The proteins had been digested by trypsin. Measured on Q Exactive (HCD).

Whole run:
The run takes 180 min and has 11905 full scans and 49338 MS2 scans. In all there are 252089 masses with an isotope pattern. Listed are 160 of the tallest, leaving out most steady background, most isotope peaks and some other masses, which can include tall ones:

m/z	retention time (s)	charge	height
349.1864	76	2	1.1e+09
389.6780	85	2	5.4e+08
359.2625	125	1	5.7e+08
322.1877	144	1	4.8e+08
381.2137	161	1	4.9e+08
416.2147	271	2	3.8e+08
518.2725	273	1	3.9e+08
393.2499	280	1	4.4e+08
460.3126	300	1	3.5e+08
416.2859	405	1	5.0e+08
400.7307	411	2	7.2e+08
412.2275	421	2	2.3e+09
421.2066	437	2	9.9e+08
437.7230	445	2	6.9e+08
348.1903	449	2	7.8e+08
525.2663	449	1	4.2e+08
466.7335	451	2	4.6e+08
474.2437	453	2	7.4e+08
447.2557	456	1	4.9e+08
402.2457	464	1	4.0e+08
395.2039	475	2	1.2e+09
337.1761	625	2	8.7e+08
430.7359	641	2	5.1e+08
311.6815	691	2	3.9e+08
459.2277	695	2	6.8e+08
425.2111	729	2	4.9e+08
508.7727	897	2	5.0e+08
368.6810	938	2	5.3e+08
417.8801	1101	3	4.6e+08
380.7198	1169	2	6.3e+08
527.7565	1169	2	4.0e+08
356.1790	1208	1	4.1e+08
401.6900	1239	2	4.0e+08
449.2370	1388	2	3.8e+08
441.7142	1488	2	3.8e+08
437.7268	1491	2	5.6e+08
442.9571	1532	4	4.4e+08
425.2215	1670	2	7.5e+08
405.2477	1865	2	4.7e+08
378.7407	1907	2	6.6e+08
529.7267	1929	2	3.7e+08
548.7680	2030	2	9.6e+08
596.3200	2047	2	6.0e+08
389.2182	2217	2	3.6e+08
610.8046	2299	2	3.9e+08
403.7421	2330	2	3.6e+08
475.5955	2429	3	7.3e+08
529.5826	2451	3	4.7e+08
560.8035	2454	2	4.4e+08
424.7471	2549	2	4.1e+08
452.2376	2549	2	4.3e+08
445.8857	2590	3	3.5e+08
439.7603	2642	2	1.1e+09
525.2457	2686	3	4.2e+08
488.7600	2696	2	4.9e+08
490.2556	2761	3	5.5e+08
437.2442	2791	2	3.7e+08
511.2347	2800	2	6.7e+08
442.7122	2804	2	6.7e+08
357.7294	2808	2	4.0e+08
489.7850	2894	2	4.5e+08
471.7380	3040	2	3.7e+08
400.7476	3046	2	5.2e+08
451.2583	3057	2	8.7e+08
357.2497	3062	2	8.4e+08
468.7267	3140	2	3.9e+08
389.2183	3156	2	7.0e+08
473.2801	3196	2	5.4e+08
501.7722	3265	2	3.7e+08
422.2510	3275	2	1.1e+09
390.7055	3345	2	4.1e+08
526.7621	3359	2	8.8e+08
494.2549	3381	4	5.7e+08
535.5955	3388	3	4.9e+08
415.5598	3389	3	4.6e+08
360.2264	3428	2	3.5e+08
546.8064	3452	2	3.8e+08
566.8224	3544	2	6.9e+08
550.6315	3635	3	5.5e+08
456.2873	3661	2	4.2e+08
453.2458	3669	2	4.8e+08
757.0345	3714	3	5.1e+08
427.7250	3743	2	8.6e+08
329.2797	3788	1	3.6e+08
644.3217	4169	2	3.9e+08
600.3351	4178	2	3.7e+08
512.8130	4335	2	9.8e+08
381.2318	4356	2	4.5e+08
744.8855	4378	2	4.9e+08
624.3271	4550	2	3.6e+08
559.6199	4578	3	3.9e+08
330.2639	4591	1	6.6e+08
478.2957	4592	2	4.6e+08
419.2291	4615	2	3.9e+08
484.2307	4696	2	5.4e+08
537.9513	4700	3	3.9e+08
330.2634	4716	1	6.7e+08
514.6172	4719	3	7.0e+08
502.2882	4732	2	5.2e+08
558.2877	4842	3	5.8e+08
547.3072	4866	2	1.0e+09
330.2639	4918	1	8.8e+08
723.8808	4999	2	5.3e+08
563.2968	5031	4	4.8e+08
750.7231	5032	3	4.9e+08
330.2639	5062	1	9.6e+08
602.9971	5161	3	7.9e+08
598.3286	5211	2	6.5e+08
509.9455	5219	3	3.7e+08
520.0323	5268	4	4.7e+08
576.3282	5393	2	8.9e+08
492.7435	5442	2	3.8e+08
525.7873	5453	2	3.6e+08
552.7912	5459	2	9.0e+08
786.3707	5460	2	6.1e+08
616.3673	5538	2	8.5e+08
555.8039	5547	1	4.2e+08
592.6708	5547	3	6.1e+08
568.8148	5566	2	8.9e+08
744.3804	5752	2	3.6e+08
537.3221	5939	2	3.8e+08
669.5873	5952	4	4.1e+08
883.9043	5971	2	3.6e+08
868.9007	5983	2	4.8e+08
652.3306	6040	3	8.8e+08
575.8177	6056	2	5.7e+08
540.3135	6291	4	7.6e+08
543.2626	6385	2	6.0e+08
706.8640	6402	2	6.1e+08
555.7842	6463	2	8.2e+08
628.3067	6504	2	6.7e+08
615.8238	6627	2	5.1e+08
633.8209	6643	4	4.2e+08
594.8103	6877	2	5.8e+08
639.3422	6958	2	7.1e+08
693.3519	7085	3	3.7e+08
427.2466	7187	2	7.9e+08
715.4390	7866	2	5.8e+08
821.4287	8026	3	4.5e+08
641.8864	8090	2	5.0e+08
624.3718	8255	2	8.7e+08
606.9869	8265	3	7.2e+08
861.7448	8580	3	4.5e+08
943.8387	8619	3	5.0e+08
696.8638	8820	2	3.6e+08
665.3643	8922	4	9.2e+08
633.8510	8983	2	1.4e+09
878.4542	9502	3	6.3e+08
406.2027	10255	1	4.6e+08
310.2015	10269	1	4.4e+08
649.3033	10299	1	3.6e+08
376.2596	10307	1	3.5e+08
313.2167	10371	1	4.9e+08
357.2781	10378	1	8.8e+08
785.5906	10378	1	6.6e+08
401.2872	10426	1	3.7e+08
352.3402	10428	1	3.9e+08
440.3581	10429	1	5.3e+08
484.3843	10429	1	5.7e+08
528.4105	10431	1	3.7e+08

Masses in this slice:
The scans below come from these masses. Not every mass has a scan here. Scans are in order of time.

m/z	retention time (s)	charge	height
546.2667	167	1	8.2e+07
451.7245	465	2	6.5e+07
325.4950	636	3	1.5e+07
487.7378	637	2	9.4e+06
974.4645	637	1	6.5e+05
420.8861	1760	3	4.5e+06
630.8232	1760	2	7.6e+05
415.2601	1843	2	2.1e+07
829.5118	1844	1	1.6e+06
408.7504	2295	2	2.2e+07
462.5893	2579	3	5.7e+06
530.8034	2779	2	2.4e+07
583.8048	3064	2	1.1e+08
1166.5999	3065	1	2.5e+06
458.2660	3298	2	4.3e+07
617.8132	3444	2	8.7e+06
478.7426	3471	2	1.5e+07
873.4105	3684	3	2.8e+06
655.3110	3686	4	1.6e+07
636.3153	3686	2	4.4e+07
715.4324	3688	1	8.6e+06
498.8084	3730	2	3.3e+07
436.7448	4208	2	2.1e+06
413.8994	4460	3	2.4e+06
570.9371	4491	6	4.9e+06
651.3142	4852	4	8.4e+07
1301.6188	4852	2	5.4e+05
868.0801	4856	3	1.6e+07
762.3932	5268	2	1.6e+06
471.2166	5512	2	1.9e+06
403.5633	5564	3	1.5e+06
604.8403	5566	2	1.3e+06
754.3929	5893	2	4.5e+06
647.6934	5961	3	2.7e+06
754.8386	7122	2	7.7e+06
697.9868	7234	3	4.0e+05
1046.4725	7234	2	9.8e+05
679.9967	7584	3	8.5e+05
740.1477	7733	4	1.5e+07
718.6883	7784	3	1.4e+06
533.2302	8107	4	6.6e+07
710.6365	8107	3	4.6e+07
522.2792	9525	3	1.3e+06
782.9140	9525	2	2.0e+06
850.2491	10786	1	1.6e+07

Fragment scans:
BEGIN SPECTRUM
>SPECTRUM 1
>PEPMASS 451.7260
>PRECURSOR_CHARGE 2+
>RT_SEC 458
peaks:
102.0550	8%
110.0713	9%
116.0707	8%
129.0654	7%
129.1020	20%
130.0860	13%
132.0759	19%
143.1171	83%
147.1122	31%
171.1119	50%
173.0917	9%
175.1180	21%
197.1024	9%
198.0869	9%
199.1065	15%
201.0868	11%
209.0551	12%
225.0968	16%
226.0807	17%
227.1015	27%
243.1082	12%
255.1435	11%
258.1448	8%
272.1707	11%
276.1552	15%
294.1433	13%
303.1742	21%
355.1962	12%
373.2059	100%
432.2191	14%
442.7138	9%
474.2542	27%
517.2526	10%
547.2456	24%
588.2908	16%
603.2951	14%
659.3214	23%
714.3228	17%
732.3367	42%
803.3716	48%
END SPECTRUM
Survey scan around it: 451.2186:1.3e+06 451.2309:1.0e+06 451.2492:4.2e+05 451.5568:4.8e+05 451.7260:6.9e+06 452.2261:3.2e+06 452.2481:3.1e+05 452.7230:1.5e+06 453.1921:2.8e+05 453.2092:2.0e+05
Rank 1: VAEETPEK
Probability: 99%
Alternatives: none
Fragment ions: 147.11: y1, 276.16: y2, 373.21: y3, 474.25: y4, 603.30: y5, 732.34: y6, 803.37: y7, 171.11: b2, 129.10: y1-H2O, 130.09: y1-NH3, 258.14: y2-H2O, 355.20: y3-H2O, 714.32: y6-H2O, 143.12: a2, 173.09: AE-CO internal, 199.11: TP internal, 201.09: AE internal, 227.10: PE internal, 102.06: imm. E

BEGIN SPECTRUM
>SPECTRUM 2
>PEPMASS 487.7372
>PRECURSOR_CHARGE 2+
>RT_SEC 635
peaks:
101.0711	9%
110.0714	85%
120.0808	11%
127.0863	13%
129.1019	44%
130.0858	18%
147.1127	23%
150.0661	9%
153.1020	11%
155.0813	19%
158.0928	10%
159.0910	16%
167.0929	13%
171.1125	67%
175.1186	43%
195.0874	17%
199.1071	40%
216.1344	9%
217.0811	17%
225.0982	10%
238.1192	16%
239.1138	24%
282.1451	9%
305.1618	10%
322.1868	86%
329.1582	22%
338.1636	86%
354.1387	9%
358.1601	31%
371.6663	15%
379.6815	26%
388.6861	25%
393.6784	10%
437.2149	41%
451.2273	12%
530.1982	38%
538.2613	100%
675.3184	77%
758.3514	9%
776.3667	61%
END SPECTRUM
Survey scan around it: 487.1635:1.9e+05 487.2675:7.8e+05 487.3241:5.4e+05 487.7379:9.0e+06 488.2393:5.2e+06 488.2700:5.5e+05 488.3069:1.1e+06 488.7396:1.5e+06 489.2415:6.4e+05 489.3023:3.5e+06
Rank 1: TPTHSEFR
Probability: 99%
Alternatives: none
Fragment ions: 175.12: y1, 322.19: y2, 451.23: y3, 538.26: y4, 675.32: y5, 338.16: y5++, 776.37: y6, 388.69: y6++, 199.11: b2, 437.21: b4, 158.09: y1-NH3, 305.16: y2-NH3, 329.16: y5-H2O++, 758.35: y6-H2O, 379.68: y6-H2O++, 282.15: b3-H2O, 171.11: a2, 217.08: SE internal, 225.10: HS internal, 239.11: TH internal, 354.14: HSE internal, 110.07: imm. H, 120.08: imm. F

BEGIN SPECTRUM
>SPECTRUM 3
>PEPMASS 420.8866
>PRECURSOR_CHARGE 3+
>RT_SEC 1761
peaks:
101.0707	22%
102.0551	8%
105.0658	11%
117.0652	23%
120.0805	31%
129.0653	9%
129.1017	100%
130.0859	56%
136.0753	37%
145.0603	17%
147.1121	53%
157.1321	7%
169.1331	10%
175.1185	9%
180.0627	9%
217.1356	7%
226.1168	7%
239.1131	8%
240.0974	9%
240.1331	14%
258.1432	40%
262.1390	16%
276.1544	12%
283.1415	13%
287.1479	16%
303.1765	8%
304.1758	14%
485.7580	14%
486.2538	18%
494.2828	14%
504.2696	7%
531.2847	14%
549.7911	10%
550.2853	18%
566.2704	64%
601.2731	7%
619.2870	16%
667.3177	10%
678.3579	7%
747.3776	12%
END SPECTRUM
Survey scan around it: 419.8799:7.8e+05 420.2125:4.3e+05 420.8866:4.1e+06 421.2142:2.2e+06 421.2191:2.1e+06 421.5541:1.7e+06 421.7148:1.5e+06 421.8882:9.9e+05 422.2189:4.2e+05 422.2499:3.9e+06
Rank 1: GSQQLKDELDK
Probability: 95%
Alternatives: none
Fragment ions: 147.11: y1, 262.14: y2, 504.27: y4, 619.29: y5, 747.38: y6, 145.06: b2, 129.10: y1-H2O, 130.09: y1-NH3, 486.25: y4-H2O, 601.27: y5-H2O, 485.76: y8-H2O++, 549.79: y9-H2O++, 550.29: y9-NH3++, 117.07: a2, 101.07: imm. Q, 102.06: imm. E

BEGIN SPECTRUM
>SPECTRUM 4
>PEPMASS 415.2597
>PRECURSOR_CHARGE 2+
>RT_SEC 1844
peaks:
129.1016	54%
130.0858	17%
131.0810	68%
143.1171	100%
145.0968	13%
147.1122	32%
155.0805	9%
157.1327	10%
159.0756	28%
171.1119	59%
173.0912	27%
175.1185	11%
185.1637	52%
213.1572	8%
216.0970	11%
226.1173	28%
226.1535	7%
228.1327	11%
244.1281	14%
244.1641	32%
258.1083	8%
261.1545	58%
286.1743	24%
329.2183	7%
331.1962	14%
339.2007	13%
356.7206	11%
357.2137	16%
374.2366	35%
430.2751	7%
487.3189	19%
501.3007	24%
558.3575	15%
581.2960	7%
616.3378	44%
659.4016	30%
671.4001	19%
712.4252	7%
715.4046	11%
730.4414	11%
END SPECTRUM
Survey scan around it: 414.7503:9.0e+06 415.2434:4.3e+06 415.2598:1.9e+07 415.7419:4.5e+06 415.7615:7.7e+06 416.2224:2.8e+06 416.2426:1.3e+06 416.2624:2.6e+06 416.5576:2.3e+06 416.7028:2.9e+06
Rank 1: VATAILNK
Probability: 99%
Alternatives: none
Fragment ions: 147.11: y1, 261.15: y2, 374.24: y3, 487.32: y4, 244.16: y4++, 558.36: y5, 659.40: y6, 730.44: y7, 171.11: b2, 129.10: y1-H2O, 130.09: y1-NH3, 244.13: y2-NH3, 357.21: y3-NH3, 712.43: y7-H2O, 356.72: y7-H2O++, 143.12: a2, 145.10: AT-CO internal, 155.08: AT-H2O internal, 173.09: AT internal, 228.13: LN internal, 286.17: TAI internal

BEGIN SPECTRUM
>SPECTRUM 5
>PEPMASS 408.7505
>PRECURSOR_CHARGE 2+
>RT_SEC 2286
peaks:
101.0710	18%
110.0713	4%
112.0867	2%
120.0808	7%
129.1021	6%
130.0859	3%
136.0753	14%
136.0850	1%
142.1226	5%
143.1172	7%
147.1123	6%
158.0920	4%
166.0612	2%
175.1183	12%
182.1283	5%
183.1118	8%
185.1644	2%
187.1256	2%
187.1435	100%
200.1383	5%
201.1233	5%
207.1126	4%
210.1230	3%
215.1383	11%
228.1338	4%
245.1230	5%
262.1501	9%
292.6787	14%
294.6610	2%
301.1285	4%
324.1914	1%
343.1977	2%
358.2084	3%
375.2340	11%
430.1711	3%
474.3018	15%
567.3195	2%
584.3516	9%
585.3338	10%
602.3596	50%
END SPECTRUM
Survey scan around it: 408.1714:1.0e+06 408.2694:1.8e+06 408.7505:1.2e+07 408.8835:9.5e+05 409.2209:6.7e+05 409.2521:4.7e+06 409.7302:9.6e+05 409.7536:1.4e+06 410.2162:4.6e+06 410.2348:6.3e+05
Rank 1: TIQVLSR
Probability: 99%
Alternatives: none
Fragment ions: 175.12: y1, 262.15: y2, 375.23: y3, 474.30: y4, 602.36: y5, 215.14: b2, 343.20: b3, 158.09: y1-NH3, 245.12: y2-NH3, 358.21: y3-NH3, 584.35: y5-H2O, 585.33: y5-NH3, 292.68: y5-H2O++, 187.14: a2, 183.11: LS-H2O internal, 200.14: QV-CO internal, 201.12: LS internal, 228.13: QV internal, 101.07: imm. Q, 112.09: imm. R-NH3

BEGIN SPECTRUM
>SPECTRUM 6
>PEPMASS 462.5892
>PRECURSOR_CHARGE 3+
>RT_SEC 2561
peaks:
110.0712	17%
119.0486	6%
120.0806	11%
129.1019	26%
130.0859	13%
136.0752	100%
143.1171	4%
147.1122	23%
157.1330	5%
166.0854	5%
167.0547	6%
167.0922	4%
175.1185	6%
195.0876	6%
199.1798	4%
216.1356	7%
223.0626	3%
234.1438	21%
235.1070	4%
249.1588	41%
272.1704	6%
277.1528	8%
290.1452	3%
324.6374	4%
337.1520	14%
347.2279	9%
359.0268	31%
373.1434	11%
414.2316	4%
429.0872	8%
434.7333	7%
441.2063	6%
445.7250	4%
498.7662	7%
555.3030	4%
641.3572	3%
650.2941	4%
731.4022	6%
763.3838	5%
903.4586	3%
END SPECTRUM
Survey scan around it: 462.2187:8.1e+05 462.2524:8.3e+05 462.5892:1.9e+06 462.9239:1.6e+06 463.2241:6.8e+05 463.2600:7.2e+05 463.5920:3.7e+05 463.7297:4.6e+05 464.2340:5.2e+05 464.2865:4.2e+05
Rank 1: unassigned

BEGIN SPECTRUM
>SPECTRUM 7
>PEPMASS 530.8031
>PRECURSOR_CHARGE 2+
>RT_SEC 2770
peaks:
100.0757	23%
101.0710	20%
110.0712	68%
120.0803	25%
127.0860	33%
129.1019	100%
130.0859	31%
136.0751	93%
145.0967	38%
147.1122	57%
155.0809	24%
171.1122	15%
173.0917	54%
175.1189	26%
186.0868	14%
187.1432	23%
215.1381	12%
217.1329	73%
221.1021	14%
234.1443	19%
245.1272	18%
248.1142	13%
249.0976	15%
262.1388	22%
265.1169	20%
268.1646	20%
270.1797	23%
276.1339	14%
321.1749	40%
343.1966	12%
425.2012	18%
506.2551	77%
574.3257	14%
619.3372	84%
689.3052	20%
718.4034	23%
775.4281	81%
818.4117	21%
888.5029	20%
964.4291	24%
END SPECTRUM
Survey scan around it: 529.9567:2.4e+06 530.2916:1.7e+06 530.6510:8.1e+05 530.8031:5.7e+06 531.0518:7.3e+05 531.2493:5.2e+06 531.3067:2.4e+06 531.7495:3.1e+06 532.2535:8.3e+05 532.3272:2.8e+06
Rank 1: ATLGVLGQSSK
Probability: 99%
Alternatives: none
Fragment ions: 147.11: y1, 234.14: y2, 321.17: y3, 506.26: y5, 619.34: y6, 718.40: y7, 775.43: y8, 888.50: y9, 173.09: b2, 343.20: b4, 129.10: y1-H2O, 130.09: y1-NH3, 155.08: b2-H2O, 268.16: b3-H2O, 145.10: a2, 171.11: LG internal, 186.09: GQ internal, 187.14: TL-CO internal, 215.14: TL internal, 270.18: LGV internal, 101.07: imm. Q

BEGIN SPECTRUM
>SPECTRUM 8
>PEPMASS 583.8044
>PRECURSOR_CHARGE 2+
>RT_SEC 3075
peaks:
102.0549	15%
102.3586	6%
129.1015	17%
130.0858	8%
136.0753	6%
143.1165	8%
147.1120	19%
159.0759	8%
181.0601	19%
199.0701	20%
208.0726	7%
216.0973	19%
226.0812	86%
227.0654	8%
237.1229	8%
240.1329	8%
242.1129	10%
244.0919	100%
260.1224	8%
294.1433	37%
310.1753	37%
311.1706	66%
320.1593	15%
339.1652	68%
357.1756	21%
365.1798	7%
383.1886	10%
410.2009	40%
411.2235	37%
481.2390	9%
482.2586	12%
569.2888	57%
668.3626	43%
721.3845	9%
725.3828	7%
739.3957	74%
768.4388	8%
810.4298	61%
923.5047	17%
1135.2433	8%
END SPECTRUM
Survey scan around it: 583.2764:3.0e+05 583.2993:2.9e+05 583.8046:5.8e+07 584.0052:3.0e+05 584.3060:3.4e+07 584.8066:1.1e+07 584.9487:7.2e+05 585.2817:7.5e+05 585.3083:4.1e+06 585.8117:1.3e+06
Rank 1: ENLAAVSATYK
Probability: 99%
Alternatives: none
Fragment ions: 147.11: y1, 310.18: y2, 411.22: y3, 482.26: y4, 569.29: y5, 668.36: y6, 739.40: y7, 810.43: y8, 244.09: b2, 357.18: b3, 129.10: y1-H2O, 130.09: y1-NH3, 721.38: y7-H2O, 226.08: b2-H2O, 227.07: b2-NH3, 339.17: b3-H2O, 410.20: b4-H2O, 481.24: b5-H2O, 102.05: a1, 216.10: a2, 159.08: SA internal, 242.11: SAT-H2O internal, 260.12: SAT internal, 136.08: imm. Y

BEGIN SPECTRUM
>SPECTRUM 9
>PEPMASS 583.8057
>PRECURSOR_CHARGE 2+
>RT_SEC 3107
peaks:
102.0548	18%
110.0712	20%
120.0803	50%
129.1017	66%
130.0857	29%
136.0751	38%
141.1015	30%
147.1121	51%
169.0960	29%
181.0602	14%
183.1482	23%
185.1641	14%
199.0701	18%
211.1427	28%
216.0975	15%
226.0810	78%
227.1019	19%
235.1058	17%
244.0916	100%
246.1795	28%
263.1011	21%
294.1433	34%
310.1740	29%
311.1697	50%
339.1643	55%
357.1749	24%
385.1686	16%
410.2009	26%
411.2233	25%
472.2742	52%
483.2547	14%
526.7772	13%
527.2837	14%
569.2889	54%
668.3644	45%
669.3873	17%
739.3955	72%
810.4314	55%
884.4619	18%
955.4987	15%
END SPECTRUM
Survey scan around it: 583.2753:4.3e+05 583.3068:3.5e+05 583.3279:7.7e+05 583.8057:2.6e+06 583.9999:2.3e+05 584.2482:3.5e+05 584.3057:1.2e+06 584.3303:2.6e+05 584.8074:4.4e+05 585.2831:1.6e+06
Same precursor as scan 8. Shared peaks include that scan's b3, y1, y2, y3, y5, y6, y7 and y8.
Rank 1: ENLAAVSATYK
Probability: 99%
Alternatives: none
Fragment ions: 147.11: y1, 310.17: y2, 411.22: y3, 569.29: y5, 668.36: y6, 739.40: y7, 810.43: y8, 244.09: b2, 357.17: b3, 129.10: y1-H2O, 130.09: y1-NH3, 226.08: b2-H2O, 339.16: b3-H2O, 410.20: b4-H2O, 102.05: a1, 216.10: a2, 136.08: imm. Y

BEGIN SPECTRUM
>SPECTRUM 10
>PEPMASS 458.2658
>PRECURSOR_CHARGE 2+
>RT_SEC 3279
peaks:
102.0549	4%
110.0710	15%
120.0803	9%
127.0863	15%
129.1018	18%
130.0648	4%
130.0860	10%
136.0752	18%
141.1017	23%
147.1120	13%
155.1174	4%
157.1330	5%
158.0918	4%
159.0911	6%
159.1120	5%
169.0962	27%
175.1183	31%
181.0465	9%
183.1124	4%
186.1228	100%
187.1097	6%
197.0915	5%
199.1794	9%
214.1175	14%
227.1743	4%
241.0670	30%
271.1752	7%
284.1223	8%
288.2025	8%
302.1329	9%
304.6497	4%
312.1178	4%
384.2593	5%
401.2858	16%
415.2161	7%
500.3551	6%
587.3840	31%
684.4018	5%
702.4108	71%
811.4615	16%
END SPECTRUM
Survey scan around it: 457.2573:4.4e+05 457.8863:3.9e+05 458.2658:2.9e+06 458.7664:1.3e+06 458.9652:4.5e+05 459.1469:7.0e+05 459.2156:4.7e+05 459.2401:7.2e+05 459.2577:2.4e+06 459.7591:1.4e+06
Rank 1: NVDSVLLR
Probability: 75%
Alternatives: anything else, 25%
Fragment ions: 175.12: y1, 288.20: y2, 401.29: y3, 500.36: y4, 587.38: y5, 702.41: y6, 214.12: b2, 158.09: y1-NH3, 271.18: y2-NH3, 384.26: y3-NH3, 684.40: y6-H2O, 197.09: b2-NH3, 312.12: b3-NH3, 186.12: a2, 199.18: LL-CO internal, 227.17: LL internal, 284.12: VDS-H2O internal, 302.13: VDS internal, 415.22: DSVL internal

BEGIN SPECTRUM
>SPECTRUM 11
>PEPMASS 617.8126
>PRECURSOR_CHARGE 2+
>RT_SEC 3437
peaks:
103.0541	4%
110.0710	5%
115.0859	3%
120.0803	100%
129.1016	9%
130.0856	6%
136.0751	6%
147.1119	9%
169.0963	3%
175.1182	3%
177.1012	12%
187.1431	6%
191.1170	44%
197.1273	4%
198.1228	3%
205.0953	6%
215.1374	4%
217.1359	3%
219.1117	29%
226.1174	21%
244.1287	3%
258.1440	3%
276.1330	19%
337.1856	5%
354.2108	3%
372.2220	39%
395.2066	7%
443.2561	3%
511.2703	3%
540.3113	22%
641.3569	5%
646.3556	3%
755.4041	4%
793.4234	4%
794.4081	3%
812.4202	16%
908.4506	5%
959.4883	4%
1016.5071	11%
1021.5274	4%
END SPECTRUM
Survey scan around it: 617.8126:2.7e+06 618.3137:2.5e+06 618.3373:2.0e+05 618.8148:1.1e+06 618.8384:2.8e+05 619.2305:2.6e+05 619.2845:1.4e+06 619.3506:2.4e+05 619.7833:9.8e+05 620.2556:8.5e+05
Rank 1: none found

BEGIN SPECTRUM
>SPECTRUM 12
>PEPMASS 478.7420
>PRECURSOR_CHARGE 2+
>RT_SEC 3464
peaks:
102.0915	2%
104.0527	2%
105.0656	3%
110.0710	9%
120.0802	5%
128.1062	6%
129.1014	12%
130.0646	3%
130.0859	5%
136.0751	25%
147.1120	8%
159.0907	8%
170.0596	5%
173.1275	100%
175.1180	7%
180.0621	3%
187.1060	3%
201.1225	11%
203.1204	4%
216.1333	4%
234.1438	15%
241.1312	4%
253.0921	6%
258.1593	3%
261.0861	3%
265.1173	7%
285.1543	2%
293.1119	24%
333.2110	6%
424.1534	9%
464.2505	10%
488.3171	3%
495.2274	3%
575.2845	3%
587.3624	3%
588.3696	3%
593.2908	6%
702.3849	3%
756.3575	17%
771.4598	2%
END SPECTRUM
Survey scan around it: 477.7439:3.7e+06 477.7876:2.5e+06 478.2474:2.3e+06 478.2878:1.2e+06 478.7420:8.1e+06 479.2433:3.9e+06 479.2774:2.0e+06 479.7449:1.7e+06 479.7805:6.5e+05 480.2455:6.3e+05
Rank 1: SIYEMVSK
Probability: 98%
Alternatives: none
Fragment ions: 147.11: y1, 234.14: y2, 333.21: y3, 464.25: y4, 593.29: y5, 756.36: y6, 201.12: b2, 129.10: y1-H2O, 130.09: y1-NH3, 216.13: y2-H2O, 575.28: y5-H2O, 173.13: a2, 187.11: VS internal, 265.12: YE-CO internal, 293.11: YE internal, 424.15: YEM internal, 104.05: imm. M, 136.08: imm. Y

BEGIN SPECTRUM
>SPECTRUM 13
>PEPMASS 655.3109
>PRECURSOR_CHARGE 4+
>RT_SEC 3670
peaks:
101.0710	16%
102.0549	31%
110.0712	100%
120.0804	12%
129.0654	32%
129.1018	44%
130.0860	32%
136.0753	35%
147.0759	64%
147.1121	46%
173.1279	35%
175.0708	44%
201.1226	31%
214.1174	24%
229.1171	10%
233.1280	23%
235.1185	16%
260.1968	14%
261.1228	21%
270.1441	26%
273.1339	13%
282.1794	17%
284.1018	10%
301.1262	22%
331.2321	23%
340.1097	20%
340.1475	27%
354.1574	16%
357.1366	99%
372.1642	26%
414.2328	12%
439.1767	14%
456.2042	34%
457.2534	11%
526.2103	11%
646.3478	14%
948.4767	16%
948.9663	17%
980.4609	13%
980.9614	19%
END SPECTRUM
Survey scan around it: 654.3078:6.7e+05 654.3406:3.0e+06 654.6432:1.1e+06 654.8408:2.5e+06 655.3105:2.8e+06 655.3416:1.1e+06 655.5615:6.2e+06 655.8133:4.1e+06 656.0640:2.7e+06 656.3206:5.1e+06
Rank 1: SSLAYHPYLNAQQQSHEM[Oxidation]ADALK
Probability: 60%
Alternatives: anything else, 40%
Fragment ions: 147.11: y1, 260.20: y2, 331.23: y3, 980.46: y17++, 175.07: b2, 129.10: y1-H2O, 130.09: y1-NH3, 270.14: b3-H2O, 147.08: a2, 372.16: AYH internal, 101.07: imm. Q, 102.05: imm. E, 110.07: imm. H, 136.08: imm. Y, 980.96: y17++ isotope

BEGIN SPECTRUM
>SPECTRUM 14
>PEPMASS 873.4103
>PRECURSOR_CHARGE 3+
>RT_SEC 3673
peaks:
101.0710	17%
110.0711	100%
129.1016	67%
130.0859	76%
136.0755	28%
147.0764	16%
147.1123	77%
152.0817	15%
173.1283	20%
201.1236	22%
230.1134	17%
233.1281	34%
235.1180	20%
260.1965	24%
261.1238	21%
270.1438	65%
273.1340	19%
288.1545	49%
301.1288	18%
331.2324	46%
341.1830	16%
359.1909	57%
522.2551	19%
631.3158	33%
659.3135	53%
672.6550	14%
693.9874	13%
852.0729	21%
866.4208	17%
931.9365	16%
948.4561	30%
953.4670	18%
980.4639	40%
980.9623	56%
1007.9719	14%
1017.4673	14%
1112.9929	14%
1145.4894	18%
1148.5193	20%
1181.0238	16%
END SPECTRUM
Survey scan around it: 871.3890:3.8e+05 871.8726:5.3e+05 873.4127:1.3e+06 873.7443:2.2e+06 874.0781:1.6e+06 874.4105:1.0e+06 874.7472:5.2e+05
Rank 1: SSLAYHPYLNAQQQSHEM[Oxidation]ADALK
Probability: 90%
Alternatives: none
Fragment ions: 147.11: y1, 260.20: y2, 331.23: y3, 1017.47: y9, 931.94: y16++, 980.46: y17++, 288.15: b3, 359.19: b4, 522.26: b5, 659.31: b6, 129.10: y1-H2O, 130.09: y1-NH3, 953.47: y9-CH4SO, 270.14: b3-H2O, 341.18: b4-H2O, 147.08: a2, 631.32: a6, 173.13: SL-CO internal, 201.12: SL internal, 233.13: PY-CO internal, 235.12: HP internal, 261.12: PY internal, 273.13: YH-CO internal, 301.13: YH internal, 101.07: imm. Q, 110.07: imm. H, 136.08: imm. Y, 980.96: y17++ isotope

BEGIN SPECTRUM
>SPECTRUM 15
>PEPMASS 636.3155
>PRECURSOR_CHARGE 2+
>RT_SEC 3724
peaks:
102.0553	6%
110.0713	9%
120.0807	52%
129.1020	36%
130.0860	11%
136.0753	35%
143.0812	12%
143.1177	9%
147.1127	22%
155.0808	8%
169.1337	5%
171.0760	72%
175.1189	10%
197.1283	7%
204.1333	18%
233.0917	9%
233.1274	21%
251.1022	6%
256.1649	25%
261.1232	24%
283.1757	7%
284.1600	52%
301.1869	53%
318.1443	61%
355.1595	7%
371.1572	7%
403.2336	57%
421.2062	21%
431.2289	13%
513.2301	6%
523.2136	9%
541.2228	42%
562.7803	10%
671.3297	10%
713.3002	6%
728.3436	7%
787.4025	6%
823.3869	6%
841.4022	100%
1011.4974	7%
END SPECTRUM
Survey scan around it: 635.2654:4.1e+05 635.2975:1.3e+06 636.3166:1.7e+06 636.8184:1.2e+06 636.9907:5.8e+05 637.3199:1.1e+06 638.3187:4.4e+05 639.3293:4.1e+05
Rank 1: no reliable match

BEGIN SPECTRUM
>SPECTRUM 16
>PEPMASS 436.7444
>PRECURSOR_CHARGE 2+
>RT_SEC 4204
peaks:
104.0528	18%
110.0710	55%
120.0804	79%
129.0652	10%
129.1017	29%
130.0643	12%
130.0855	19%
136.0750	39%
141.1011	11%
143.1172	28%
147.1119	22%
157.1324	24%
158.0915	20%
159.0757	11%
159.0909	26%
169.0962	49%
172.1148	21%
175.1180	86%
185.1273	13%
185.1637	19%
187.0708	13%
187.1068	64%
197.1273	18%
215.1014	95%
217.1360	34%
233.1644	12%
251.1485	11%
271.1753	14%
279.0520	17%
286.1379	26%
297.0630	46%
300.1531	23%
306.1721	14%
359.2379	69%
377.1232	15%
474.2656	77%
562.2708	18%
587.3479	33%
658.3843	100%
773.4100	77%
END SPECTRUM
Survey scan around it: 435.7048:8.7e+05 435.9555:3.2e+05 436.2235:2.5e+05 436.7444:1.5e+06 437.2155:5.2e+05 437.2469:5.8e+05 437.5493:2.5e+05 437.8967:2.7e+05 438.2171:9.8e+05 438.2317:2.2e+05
Rank 1: VDALDALR
Probability: 99%
Alternatives: none
Fragment ions: 175.12: y1, 359.24: y3, 474.27: y4, 587.35: y5, 658.38: y6, 773.41: y7, 215.10: b2, 286.14: b3, 158.09: y1-NH3, 271.18: y2-NH3, 187.11: a2, 157.13: AL-CO internal, 159.08: DA-CO internal, 185.13: AL internal, 187.07: DA internal, 300.15: DAL internal

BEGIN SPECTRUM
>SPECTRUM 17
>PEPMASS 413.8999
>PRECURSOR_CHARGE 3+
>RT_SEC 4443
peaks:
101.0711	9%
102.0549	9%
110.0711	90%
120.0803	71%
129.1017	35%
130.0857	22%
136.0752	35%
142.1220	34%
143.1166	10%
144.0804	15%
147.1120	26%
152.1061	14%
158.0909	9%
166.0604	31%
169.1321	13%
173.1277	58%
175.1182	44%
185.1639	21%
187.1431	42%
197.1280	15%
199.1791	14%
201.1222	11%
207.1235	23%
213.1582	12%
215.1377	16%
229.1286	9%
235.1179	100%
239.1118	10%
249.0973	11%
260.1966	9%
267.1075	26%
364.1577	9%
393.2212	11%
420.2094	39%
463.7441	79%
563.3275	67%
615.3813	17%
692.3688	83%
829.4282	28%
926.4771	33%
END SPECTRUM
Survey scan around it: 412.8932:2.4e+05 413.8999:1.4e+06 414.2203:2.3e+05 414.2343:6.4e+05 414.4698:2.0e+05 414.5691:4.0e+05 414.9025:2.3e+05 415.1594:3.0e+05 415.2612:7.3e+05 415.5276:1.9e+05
Rank 1: LTVPHEGLFAR
Probability: 99%
Alternatives: none
Fragment ions: 175.12: y1, 393.22: y3, 563.33: y5, 692.37: y6, 829.43: y7, 926.48: y8, 463.74: y8++, 215.14: b2, 158.09: y1-NH3, 229.13: y2-NH3, 197.13: b2-H2O, 187.14: a2, 173.13: TV-CO internal, 201.12: TV internal, 207.12: PH-CO internal, 235.12: PH internal, 239.11: HE-CO internal, 249.10: HE-H2O internal, 267.11: HE internal, 364.16: PHE internal, 102.05: imm. E, 110.07: imm. H, 120.08: imm. F

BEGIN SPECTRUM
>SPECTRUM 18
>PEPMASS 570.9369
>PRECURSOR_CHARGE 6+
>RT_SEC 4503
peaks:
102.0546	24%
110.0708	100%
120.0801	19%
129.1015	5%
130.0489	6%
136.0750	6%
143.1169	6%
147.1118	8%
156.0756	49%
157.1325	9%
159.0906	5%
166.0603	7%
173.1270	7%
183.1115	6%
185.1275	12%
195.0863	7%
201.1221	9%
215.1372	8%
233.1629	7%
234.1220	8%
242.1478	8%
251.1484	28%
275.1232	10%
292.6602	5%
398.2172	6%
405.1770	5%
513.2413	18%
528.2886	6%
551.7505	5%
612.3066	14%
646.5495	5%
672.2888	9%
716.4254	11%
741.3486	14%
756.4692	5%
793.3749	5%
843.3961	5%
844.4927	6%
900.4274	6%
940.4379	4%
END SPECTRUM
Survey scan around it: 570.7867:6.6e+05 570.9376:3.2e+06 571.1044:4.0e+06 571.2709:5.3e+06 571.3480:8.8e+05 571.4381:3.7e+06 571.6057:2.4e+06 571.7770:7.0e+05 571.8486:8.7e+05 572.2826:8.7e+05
Rank 1: LHFDVEVANIRDASDEELQHGHVHGAGGHHH
Probability: 90%
Alternatives: none
Fragment ions: 156.08: y1, 672.29: y7, 405.18: y8++, 551.75: y11++, 251.15: b2, 398.22: b3, 513.24: b4, 612.31: b5, 741.35: b6, 275.12: y2-H2O, 195.09: HG internal, 242.15: LQ internal, 102.05: imm. E, 110.07: imm. H, 120.08: imm. F

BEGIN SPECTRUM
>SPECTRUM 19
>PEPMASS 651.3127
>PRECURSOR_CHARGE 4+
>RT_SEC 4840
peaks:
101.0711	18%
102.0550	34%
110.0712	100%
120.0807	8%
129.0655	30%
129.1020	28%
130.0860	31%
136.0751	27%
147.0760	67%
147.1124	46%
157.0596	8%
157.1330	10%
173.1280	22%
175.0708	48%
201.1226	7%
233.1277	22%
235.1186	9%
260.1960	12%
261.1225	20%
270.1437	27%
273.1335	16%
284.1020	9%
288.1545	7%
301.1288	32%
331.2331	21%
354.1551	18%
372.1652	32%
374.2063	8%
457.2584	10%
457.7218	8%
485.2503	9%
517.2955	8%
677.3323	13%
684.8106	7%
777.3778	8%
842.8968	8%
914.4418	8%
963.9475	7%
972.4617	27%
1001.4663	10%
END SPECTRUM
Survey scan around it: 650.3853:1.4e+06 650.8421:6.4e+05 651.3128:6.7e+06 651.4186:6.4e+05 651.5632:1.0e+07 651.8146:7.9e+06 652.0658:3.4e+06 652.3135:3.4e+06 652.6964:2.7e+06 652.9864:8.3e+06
Against scan 14, the neutral mass is about 15.99 Da lighter. The peaks in common include that scan's b3, y1, y2 and y3. Shifted by that mass, divided by the ion's charge: that scan's y9 to 1001.47, y17++ to 972.46.
Rank 1: SSLAYHPYLNAQQQSHEMADALK
Probability: 90%
Alternatives: none
Fragment ions: 147.11: y1, 260.20: y2, 331.23: y3, 517.30: y5, 777.38: y7, 914.44: y8, 457.72: y8++, 1001.47: y9, 972.46: y17++, 175.07: b2, 288.15: b3, 129.10: y1-H2O, 130.09: y1-NH3, 684.81: y12-NH3++, 963.95: y17-NH3++, 157.06: b2-H2O, 270.14: b3-H2O, 147.08: a2, 173.13: SL-CO internal, 201.12: SL internal, 233.13: PY-CO internal, 235.12: HP internal, 261.12: PY internal, 273.13: YH-CO internal, 301.13: YH internal, 372.17: AYH internal, 374.21: PYL internal, 485.25: LAYH internal, 101.07: imm. Q, 102.06: imm. E, 110.07: imm. H, 136.08: imm. Y

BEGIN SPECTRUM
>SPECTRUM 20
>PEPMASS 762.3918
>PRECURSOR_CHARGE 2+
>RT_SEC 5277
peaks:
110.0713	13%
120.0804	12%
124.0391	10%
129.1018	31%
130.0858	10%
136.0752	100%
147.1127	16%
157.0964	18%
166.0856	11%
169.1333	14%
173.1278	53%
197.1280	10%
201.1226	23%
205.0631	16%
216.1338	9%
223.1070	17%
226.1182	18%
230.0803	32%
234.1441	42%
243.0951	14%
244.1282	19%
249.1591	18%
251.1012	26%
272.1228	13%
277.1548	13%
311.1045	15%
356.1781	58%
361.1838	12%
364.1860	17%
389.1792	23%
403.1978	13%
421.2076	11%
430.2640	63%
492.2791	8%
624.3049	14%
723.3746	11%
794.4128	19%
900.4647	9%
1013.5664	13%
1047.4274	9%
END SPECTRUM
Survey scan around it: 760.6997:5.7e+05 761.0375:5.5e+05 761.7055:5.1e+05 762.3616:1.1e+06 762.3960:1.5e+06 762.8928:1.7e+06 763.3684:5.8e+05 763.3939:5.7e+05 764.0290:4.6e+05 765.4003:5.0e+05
Rank 1: SIYM[Oxidation]LNDQLPVSK
Probability: 99%
Alternatives: none
Fragment ions: 147.11: y1, 234.14: y2, 430.26: y4, 1013.57: y9, 201.12: b2, 364.19: b3, 624.30: b5, 129.10: y1-H2O, 130.09: y1-NH3, 216.13: y2-H2O, 173.13: a2, 169.13: PV-CO internal, 197.13: PV internal, 249.16: IY-CO internal, 277.15: IY internal, 311.10: YM[Oxidation] internal, 136.08: imm. Y

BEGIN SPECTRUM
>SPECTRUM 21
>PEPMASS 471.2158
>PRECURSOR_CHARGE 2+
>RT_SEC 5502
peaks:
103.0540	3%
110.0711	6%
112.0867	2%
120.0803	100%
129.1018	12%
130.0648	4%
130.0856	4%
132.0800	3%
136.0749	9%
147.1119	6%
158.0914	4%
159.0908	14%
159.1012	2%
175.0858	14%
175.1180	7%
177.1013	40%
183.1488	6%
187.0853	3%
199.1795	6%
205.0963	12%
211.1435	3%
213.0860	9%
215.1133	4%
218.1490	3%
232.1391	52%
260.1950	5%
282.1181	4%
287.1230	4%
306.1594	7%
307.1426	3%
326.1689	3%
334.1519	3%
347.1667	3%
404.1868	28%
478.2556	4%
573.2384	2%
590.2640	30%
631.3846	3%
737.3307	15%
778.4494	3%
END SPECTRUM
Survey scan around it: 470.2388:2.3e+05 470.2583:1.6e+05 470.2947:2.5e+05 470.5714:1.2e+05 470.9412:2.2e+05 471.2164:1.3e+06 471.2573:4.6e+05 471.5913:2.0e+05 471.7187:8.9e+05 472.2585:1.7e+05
Rank 1: GFFWGDGR
Probability: 99%
Alternatives: none
Fragment ions: 175.12: y1, 232.14: y2, 347.17: y3, 404.19: y4, 590.26: y5, 737.33: y6, 205.10: b2, 158.09: y1-NH3, 215.11: y2-NH3, 573.24: y5-NH3, 287.12: y5-NH3++, 187.09: b2-H2O, 334.15: b3-H2O, 177.10: a2, 112.09: imm. R-NH3, 120.08: imm. F, 159.09: imm. W

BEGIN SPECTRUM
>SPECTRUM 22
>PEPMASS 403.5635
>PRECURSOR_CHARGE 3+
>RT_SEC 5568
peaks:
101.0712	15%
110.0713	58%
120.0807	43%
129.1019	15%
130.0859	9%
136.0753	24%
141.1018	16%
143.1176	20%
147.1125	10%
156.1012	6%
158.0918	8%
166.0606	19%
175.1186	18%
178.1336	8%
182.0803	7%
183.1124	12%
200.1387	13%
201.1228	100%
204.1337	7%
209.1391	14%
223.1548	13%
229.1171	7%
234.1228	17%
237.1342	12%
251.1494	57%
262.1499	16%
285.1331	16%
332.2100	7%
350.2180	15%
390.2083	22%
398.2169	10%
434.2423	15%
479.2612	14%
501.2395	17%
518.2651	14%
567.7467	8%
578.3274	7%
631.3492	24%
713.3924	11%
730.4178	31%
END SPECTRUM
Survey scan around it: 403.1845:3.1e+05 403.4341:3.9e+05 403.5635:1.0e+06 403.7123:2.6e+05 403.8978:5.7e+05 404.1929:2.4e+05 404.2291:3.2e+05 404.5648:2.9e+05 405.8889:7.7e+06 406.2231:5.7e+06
Rank 1: DLLHVLQQSR
Probability: 99%
Alternatives: none
Fragment ions: 175.12: y1, 262.15: y2, 390.21: y3, 518.27: y4, 631.35: y5, 730.42: y6, 434.24: y7++, 229.12: b2, 479.26: b4, 578.33: b5, 158.09: y1-NH3, 501.24: y4-NH3, 713.39: y6-NH3, 201.12: a2, 209.14: HV-CO internal, 223.15: LH-CO internal, 237.13: HV internal, 251.15: LH internal, 350.22: LHV internal, 101.07: imm. Q, 110.07: imm. H

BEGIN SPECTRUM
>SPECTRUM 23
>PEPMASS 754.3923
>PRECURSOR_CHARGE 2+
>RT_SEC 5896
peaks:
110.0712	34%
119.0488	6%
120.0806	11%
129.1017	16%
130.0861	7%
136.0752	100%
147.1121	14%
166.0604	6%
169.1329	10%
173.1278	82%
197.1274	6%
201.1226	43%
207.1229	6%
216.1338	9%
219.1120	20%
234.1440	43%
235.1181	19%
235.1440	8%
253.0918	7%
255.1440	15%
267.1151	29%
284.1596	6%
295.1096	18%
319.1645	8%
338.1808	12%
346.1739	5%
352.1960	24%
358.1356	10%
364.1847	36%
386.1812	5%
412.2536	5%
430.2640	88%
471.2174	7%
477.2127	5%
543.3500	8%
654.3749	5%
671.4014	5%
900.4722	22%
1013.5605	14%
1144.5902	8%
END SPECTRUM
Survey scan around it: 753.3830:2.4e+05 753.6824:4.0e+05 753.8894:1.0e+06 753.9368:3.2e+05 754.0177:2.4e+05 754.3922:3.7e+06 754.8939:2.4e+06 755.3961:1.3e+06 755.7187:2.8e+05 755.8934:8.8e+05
Relative to scan 20, this peptide measures about 16.00 Da lighter. The peaks in common include that scan's b2, b3, y1, y2, y4 and y9.
Rank 1: SIYMLNDQLPVSK
Probability: 99%
Alternatives: none
Fragment ions: 147.11: y1, 234.14: y2, 430.26: y4, 543.35: y5, 671.40: y6, 900.47: y8, 1013.56: y9, 1144.59: y10, 201.12: b2, 364.18: b3, 129.10: y1-H2O, 130.09: y1-NH3, 216.13: y2-H2O, 412.25: y4-H2O, 654.37: y6-NH3, 346.17: b3-H2O, 477.21: b4-H2O, 173.13: a2, 169.13: PV-CO internal, 197.13: PV internal, 267.12: YM-CO internal, 284.16: PVS internal, 295.11: YM internal, 358.14: NDQ internal, 471.22: LNDQ internal, 136.08: imm. Y

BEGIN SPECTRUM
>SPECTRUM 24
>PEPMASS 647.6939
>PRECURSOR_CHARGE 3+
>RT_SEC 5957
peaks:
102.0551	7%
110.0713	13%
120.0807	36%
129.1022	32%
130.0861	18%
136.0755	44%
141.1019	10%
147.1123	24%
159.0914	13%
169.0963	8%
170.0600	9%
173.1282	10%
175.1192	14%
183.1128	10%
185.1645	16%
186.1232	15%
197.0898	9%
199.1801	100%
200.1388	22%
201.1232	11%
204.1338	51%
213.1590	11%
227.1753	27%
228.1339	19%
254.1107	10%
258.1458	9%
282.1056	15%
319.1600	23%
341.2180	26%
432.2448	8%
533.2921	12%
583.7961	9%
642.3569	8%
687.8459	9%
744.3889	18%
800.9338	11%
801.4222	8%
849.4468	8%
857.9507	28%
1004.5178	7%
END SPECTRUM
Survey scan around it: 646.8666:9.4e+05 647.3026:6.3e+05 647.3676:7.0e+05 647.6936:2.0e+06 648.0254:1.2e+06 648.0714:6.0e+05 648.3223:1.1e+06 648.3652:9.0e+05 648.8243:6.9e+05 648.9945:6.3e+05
Rank 1: LINLLERPDSGTVTIDGK
Probability: 99%
Alternatives: none
Fragment ions: 147.11: y1, 204.13: y2, 319.16: y3, 432.24: y4, 533.29: y5, 687.85: y13++, 744.39: y14++, 800.93: y15++, 857.95: y16++, 227.18: b2, 341.22: b3, 129.10: y1-H2O, 130.09: y1-NH3, 186.12: y2-H2O, 258.15: y5-H2O++, 199.18: a2, 173.13: TV-CO internal, 183.11: TV-H2O internal, 200.14: IN-CO internal, 201.12: TV internal, 228.13: IN internal, 102.06: imm. E

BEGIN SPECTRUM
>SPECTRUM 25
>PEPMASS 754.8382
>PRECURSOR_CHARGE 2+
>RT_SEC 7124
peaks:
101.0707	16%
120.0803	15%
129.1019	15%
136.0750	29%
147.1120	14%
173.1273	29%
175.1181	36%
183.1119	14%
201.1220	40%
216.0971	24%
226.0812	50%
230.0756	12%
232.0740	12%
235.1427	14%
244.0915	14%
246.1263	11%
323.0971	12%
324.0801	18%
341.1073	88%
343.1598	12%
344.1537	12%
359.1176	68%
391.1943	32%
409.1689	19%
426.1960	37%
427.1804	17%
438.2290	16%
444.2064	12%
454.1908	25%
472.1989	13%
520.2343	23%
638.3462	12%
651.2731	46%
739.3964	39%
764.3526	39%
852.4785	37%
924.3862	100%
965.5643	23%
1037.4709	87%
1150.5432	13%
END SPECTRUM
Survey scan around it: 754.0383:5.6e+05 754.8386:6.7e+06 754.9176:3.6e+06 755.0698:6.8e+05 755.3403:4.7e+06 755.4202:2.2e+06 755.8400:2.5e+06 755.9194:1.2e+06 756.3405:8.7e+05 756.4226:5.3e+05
Rank 1: ENDILC[Carbamidomethyl]LMESER
Probability: 99%
Alternatives: none
Fragment ions: 175.12: y1, 391.19: y3, 520.23: y4, 651.27: y5, 764.35: y6, 924.39: y7, 1037.47: y8, 1150.54: y9, 244.09: b2, 359.12: b3, 472.20: b4, 226.08: b2-H2O, 341.11: b3-H2O, 454.19: b4-H2O, 216.10: a2, 444.21: a4, 230.08: ND internal, 343.16: NDI internal

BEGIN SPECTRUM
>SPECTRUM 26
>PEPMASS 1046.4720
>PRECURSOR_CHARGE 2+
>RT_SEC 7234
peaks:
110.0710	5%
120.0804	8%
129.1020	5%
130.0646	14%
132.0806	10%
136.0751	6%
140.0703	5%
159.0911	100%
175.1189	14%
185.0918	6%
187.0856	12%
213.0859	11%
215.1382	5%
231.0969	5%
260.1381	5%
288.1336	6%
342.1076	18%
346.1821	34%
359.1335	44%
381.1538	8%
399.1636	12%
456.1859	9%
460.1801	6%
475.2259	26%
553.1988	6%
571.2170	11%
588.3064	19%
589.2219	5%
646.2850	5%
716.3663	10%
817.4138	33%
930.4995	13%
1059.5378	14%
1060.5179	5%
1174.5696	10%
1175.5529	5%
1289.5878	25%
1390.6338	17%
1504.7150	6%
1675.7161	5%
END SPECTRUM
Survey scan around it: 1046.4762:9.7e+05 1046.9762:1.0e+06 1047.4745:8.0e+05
Rank 1: ETWGDLTDDEITQLEGNR
Probability: 99%
Alternatives: none
Fragment ions: 175.12: y1, 346.18: y3, 475.23: y4, 588.31: y5, 716.37: y6, 817.41: y7, 930.50: y8, 1059.54: y9, 1174.57: y10, 1289.59: y11, 1390.63: y12, 231.10: b2, 589.22: b5, 213.09: b2-H2O, 399.16: b3-H2O, 456.19: b4-H2O, 571.22: b5-H2O, 215.14: LT internal, 260.14: TW-CO internal, 288.13: TW internal, 359.13: WGD internal, 460.18: TWGD internal, 159.09: imm. W

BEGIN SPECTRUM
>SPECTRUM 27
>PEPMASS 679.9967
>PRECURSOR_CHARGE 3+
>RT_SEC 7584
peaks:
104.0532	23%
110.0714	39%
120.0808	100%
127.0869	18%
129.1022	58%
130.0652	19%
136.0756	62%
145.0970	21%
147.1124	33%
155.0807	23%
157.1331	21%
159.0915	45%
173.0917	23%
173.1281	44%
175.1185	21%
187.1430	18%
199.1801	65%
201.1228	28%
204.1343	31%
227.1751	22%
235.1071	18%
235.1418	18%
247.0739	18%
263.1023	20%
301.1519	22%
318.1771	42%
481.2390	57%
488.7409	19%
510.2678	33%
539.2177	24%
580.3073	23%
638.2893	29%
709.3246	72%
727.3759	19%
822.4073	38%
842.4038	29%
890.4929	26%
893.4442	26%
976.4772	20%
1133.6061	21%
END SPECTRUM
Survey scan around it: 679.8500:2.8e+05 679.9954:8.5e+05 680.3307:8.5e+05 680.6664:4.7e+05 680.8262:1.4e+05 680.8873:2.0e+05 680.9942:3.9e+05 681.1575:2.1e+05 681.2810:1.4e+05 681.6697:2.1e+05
Rank 1: DTGGHAVALATAMDFVYNGK
Probability: 99%
Alternatives: none
Fragment ions: 147.11: y1, 204.13: y2, 318.18: y3, 481.24: y4, 580.31: y5, 727.38: y6, 842.40: y7, 539.22: b6, 638.29: b7, 709.32: b8, 822.41: b9, 893.44: b10, 129.10: y1-H2O, 301.15: y3-NH3, 976.48: b11-H2O, 488.74: b11-H2O++, 145.10: AT-CO internal, 155.08: AT-H2O internal, 173.09: AT internal, 235.11: DF-CO internal, 247.07: MD internal, 263.10: DF internal, 104.05: imm. M, 110.07: imm. H, 120.08: imm. F, 136.08: imm. Y

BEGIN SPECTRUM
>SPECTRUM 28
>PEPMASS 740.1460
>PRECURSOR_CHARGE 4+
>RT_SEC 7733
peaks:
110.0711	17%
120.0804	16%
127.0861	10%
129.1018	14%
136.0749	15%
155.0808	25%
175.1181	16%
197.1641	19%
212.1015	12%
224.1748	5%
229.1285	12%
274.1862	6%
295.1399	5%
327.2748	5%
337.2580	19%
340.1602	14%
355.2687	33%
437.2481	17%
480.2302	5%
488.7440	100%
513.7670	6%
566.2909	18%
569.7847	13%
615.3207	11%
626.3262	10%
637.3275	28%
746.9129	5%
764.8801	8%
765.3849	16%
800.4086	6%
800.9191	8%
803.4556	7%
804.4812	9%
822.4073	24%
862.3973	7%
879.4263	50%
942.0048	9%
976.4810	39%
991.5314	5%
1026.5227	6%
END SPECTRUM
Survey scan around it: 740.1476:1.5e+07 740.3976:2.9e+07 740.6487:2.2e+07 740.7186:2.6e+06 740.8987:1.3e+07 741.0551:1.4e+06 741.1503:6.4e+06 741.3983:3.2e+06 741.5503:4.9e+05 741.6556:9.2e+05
Rank 1: KLIPPPSALFGFSHLYGGVPGGQAEYVR
Probability: 90%
Alternatives: none
Fragment ions: 175.12: y1, 274.19: y2, 437.25: y3, 566.29: y4, 637.33: y5, 765.38: y6, 822.41: y7, 879.43: y8, 976.48: y9, 488.74: y9++, 355.27: b3, 746.91: b14++, 803.46: b15++, 942.00: b18++, 862.40: y8-NH3, 480.23: y9-NH3++, 224.17: b2-H2O, 337.26: b3-H2O, 327.27: a3, 127.09: PG-CO internal, 155.08: PG internal, 212.10: PGG internal, 340.16: PGGQ internal, 110.07: imm. H, 120.08: imm. F, 136.07: imm. Y

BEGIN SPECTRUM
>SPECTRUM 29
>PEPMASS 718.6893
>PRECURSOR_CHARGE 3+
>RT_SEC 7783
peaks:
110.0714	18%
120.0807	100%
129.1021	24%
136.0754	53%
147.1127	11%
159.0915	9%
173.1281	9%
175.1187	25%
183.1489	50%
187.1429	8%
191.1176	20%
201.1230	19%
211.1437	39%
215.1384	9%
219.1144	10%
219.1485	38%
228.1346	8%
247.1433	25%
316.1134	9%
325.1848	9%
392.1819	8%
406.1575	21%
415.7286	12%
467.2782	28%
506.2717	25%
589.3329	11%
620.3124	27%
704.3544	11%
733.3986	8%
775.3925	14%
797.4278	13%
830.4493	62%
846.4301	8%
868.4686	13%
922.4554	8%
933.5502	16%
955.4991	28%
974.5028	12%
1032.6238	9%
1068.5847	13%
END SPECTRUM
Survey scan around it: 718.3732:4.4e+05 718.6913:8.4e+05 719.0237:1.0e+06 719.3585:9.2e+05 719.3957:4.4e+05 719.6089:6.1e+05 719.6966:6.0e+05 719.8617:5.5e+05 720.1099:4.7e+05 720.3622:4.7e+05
Rank 1: VFAEDYLDINGSPINP[Oxidation]FAR
Probability: 40%
Alternatives: anything else, 60%
Fragment ions: 175.12: y1, 506.27: y4, 620.31: y5, 733.40: y6, 830.45: y7, 415.73: y7++, 974.50: y9, 247.14: b2, 219.15: a2, 183.15: PI-CO internal, 191.12: FA-CO internal, 211.14: PI internal, 219.11: FA internal, 228.13: IN internal, 316.11: AED internal, 325.18: PIN internal, 392.18: DYL internal, 120.08: imm. F, 136.08: imm. Y

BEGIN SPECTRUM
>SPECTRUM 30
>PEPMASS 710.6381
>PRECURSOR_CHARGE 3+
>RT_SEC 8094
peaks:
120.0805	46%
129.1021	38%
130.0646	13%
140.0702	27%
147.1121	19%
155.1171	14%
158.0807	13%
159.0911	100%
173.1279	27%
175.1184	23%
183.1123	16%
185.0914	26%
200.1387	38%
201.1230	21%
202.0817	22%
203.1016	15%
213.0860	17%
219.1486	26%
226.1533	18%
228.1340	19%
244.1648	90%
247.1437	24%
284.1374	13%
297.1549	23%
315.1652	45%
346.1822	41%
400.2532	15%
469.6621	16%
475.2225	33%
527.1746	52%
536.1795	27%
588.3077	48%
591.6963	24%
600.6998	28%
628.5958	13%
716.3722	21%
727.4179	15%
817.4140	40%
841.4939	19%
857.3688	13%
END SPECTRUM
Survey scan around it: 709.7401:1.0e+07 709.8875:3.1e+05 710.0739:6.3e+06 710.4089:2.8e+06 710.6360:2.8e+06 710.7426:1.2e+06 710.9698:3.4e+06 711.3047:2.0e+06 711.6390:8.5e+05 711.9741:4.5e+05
Rank 1: ETWGDLTDDEITQLEGNR, carrying a calcium ion in place of two protons (+37.947 Da) at an undetermined site
Probability: 40%
Alternatives: anything else, 60%
Fragment ions: 175.12: y1, 346.18: y3, 475.22: y4, 588.31: y5, 716.37: y6, 817.41: y7, 857.37: y15++, 213.09: b2-H2O, 203.10: a2, 159.09: imm. W

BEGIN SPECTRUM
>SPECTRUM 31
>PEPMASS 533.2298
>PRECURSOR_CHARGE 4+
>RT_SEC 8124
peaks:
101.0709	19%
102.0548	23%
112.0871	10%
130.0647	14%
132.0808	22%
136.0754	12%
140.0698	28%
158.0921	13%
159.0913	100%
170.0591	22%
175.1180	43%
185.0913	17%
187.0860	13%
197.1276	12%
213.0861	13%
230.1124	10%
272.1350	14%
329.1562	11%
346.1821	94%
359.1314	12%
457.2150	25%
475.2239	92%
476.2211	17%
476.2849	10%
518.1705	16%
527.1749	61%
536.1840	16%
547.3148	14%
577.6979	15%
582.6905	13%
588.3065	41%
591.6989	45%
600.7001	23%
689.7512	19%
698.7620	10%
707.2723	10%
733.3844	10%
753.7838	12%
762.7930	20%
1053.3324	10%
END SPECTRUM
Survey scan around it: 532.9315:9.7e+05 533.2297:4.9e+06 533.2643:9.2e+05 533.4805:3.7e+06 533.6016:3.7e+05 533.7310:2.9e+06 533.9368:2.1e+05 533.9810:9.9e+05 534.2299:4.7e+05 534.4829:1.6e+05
Rank 1: ETWGDLTDDEITQLEGNR + a potassium ion in place of a proton (+37.956 Da) (site open)
Probability: 40%
Alternatives: anything else, 60%
Fragment ions: 175.12: y1, 346.18: y3, 475.22: y4, 588.31: y5, 158.09: y1-NH3, 272.14: y2-NH3, 329.16: y3-NH3, 457.22: y4-H2O, 213.09: b2-H2O, 102.05: a1, 230.11: TQ internal, 101.07: imm. Q, 112.09: imm. R-NH3, 159.09: imm. W

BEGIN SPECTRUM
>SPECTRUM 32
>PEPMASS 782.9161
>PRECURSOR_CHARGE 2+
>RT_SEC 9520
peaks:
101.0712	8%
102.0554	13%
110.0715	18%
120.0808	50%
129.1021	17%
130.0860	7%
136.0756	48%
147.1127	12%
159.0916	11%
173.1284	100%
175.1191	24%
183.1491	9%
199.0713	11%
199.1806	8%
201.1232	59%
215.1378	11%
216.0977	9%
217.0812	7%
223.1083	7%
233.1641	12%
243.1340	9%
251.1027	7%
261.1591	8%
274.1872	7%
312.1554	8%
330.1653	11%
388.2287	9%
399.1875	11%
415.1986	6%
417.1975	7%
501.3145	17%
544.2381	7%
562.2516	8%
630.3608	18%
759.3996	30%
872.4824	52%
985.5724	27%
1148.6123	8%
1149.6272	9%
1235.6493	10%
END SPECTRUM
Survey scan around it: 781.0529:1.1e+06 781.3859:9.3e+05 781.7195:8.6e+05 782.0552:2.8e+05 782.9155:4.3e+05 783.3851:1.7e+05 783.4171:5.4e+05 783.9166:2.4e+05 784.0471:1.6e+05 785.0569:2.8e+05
Rank 1: SLESYILEELNVR
Probability: 99%
Alternatives: none
Fragment ions: 175.12: y1, 274.19: y2, 388.23: y3, 501.31: y4, 630.36: y5, 759.40: y6, 872.48: y7, 985.57: y8, 201.12: b2, 330.17: b3, 417.20: b4, 312.16: b3-H2O, 399.19: b4-H2O, 562.25: b5-H2O, 173.13: a2, 199.07: ES-H2O internal, 215.14: LE-CO internal, 217.08: ES internal, 223.11: SY-CO internal, 243.13: LE internal, 251.10: SY internal, 102.06: imm. E, 136.08: imm. Y

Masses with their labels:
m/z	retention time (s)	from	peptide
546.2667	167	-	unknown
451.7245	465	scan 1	VAEETPEK
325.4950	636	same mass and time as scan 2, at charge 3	TPTHSEFR
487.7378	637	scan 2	TPTHSEFR
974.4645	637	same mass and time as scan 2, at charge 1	TPTHSEFR
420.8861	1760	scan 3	GSQQLKDELDK
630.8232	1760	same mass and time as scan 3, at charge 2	GSQQLKDELDK
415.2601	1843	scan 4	VATAILNK
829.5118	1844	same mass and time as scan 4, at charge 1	VATAILNK
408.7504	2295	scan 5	TIQVLSR
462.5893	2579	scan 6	unknown
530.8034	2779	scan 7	ATLGVLGQSSK
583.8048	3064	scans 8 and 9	ENLAAVSATYK
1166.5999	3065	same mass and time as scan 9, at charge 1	ENLAAVSATYK
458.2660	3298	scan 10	NVDSVLLR (uncertain)
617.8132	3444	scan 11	unknown
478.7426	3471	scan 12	SIYEMVSK
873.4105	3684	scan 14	SSLAYHPYLNAQQQSHEM[Oxidation]ADALK
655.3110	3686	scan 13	SSLAYHPYLNAQQQSHEM[Oxidation]ADALK (uncertain)
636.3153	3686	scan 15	unknown
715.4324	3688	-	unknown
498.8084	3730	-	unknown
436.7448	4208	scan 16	VDALDALR
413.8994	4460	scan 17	LTVPHEGLFAR
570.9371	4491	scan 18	LHFDVEVANIRDASDEELQHGHVHGAGGHHH
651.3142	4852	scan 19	SSLAYHPYLNAQQQSHEMADALK
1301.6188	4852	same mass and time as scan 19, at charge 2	SSLAYHPYLNAQQQSHEMADALK
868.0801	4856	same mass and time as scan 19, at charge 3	SSLAYHPYLNAQQQSHEMADALK
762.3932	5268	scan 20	SIYM[Oxidation]LNDQLPVSK
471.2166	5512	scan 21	GFFWGDGR
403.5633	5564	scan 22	DLLHVLQQSR
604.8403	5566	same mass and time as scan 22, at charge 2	DLLHVLQQSR
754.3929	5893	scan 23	SIYMLNDQLPVSK
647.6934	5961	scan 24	LINLLERPDSGTVTIDGK
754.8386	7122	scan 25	ENDILC[Carbamidomethyl]LMESER
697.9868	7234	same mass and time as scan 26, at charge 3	ETWGDLTDDEITQLEGNR
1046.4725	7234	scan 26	ETWGDLTDDEITQLEGNR
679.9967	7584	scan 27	DTGGHAVALATAMDFVYNGK
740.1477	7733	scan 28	KLIPPPSALFGFSHLYGGVPGGQAEYVR
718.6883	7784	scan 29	VFAEDYLDINGSPINP[Oxidation]FAR (only a guess)
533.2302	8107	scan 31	ETWGDLTDDEITQLEGNR with a potassium ion in place of a proton (+37.956 Da); the site is not settled (only a guess)
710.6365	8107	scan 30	ETWGDLTDDEITQLEGNR plus a calcium ion in place of two protons (+37.947 Da), site not determined (only a guess)
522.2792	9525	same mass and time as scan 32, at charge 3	SLESYILEELNVR
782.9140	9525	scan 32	SLESYILEELNVR
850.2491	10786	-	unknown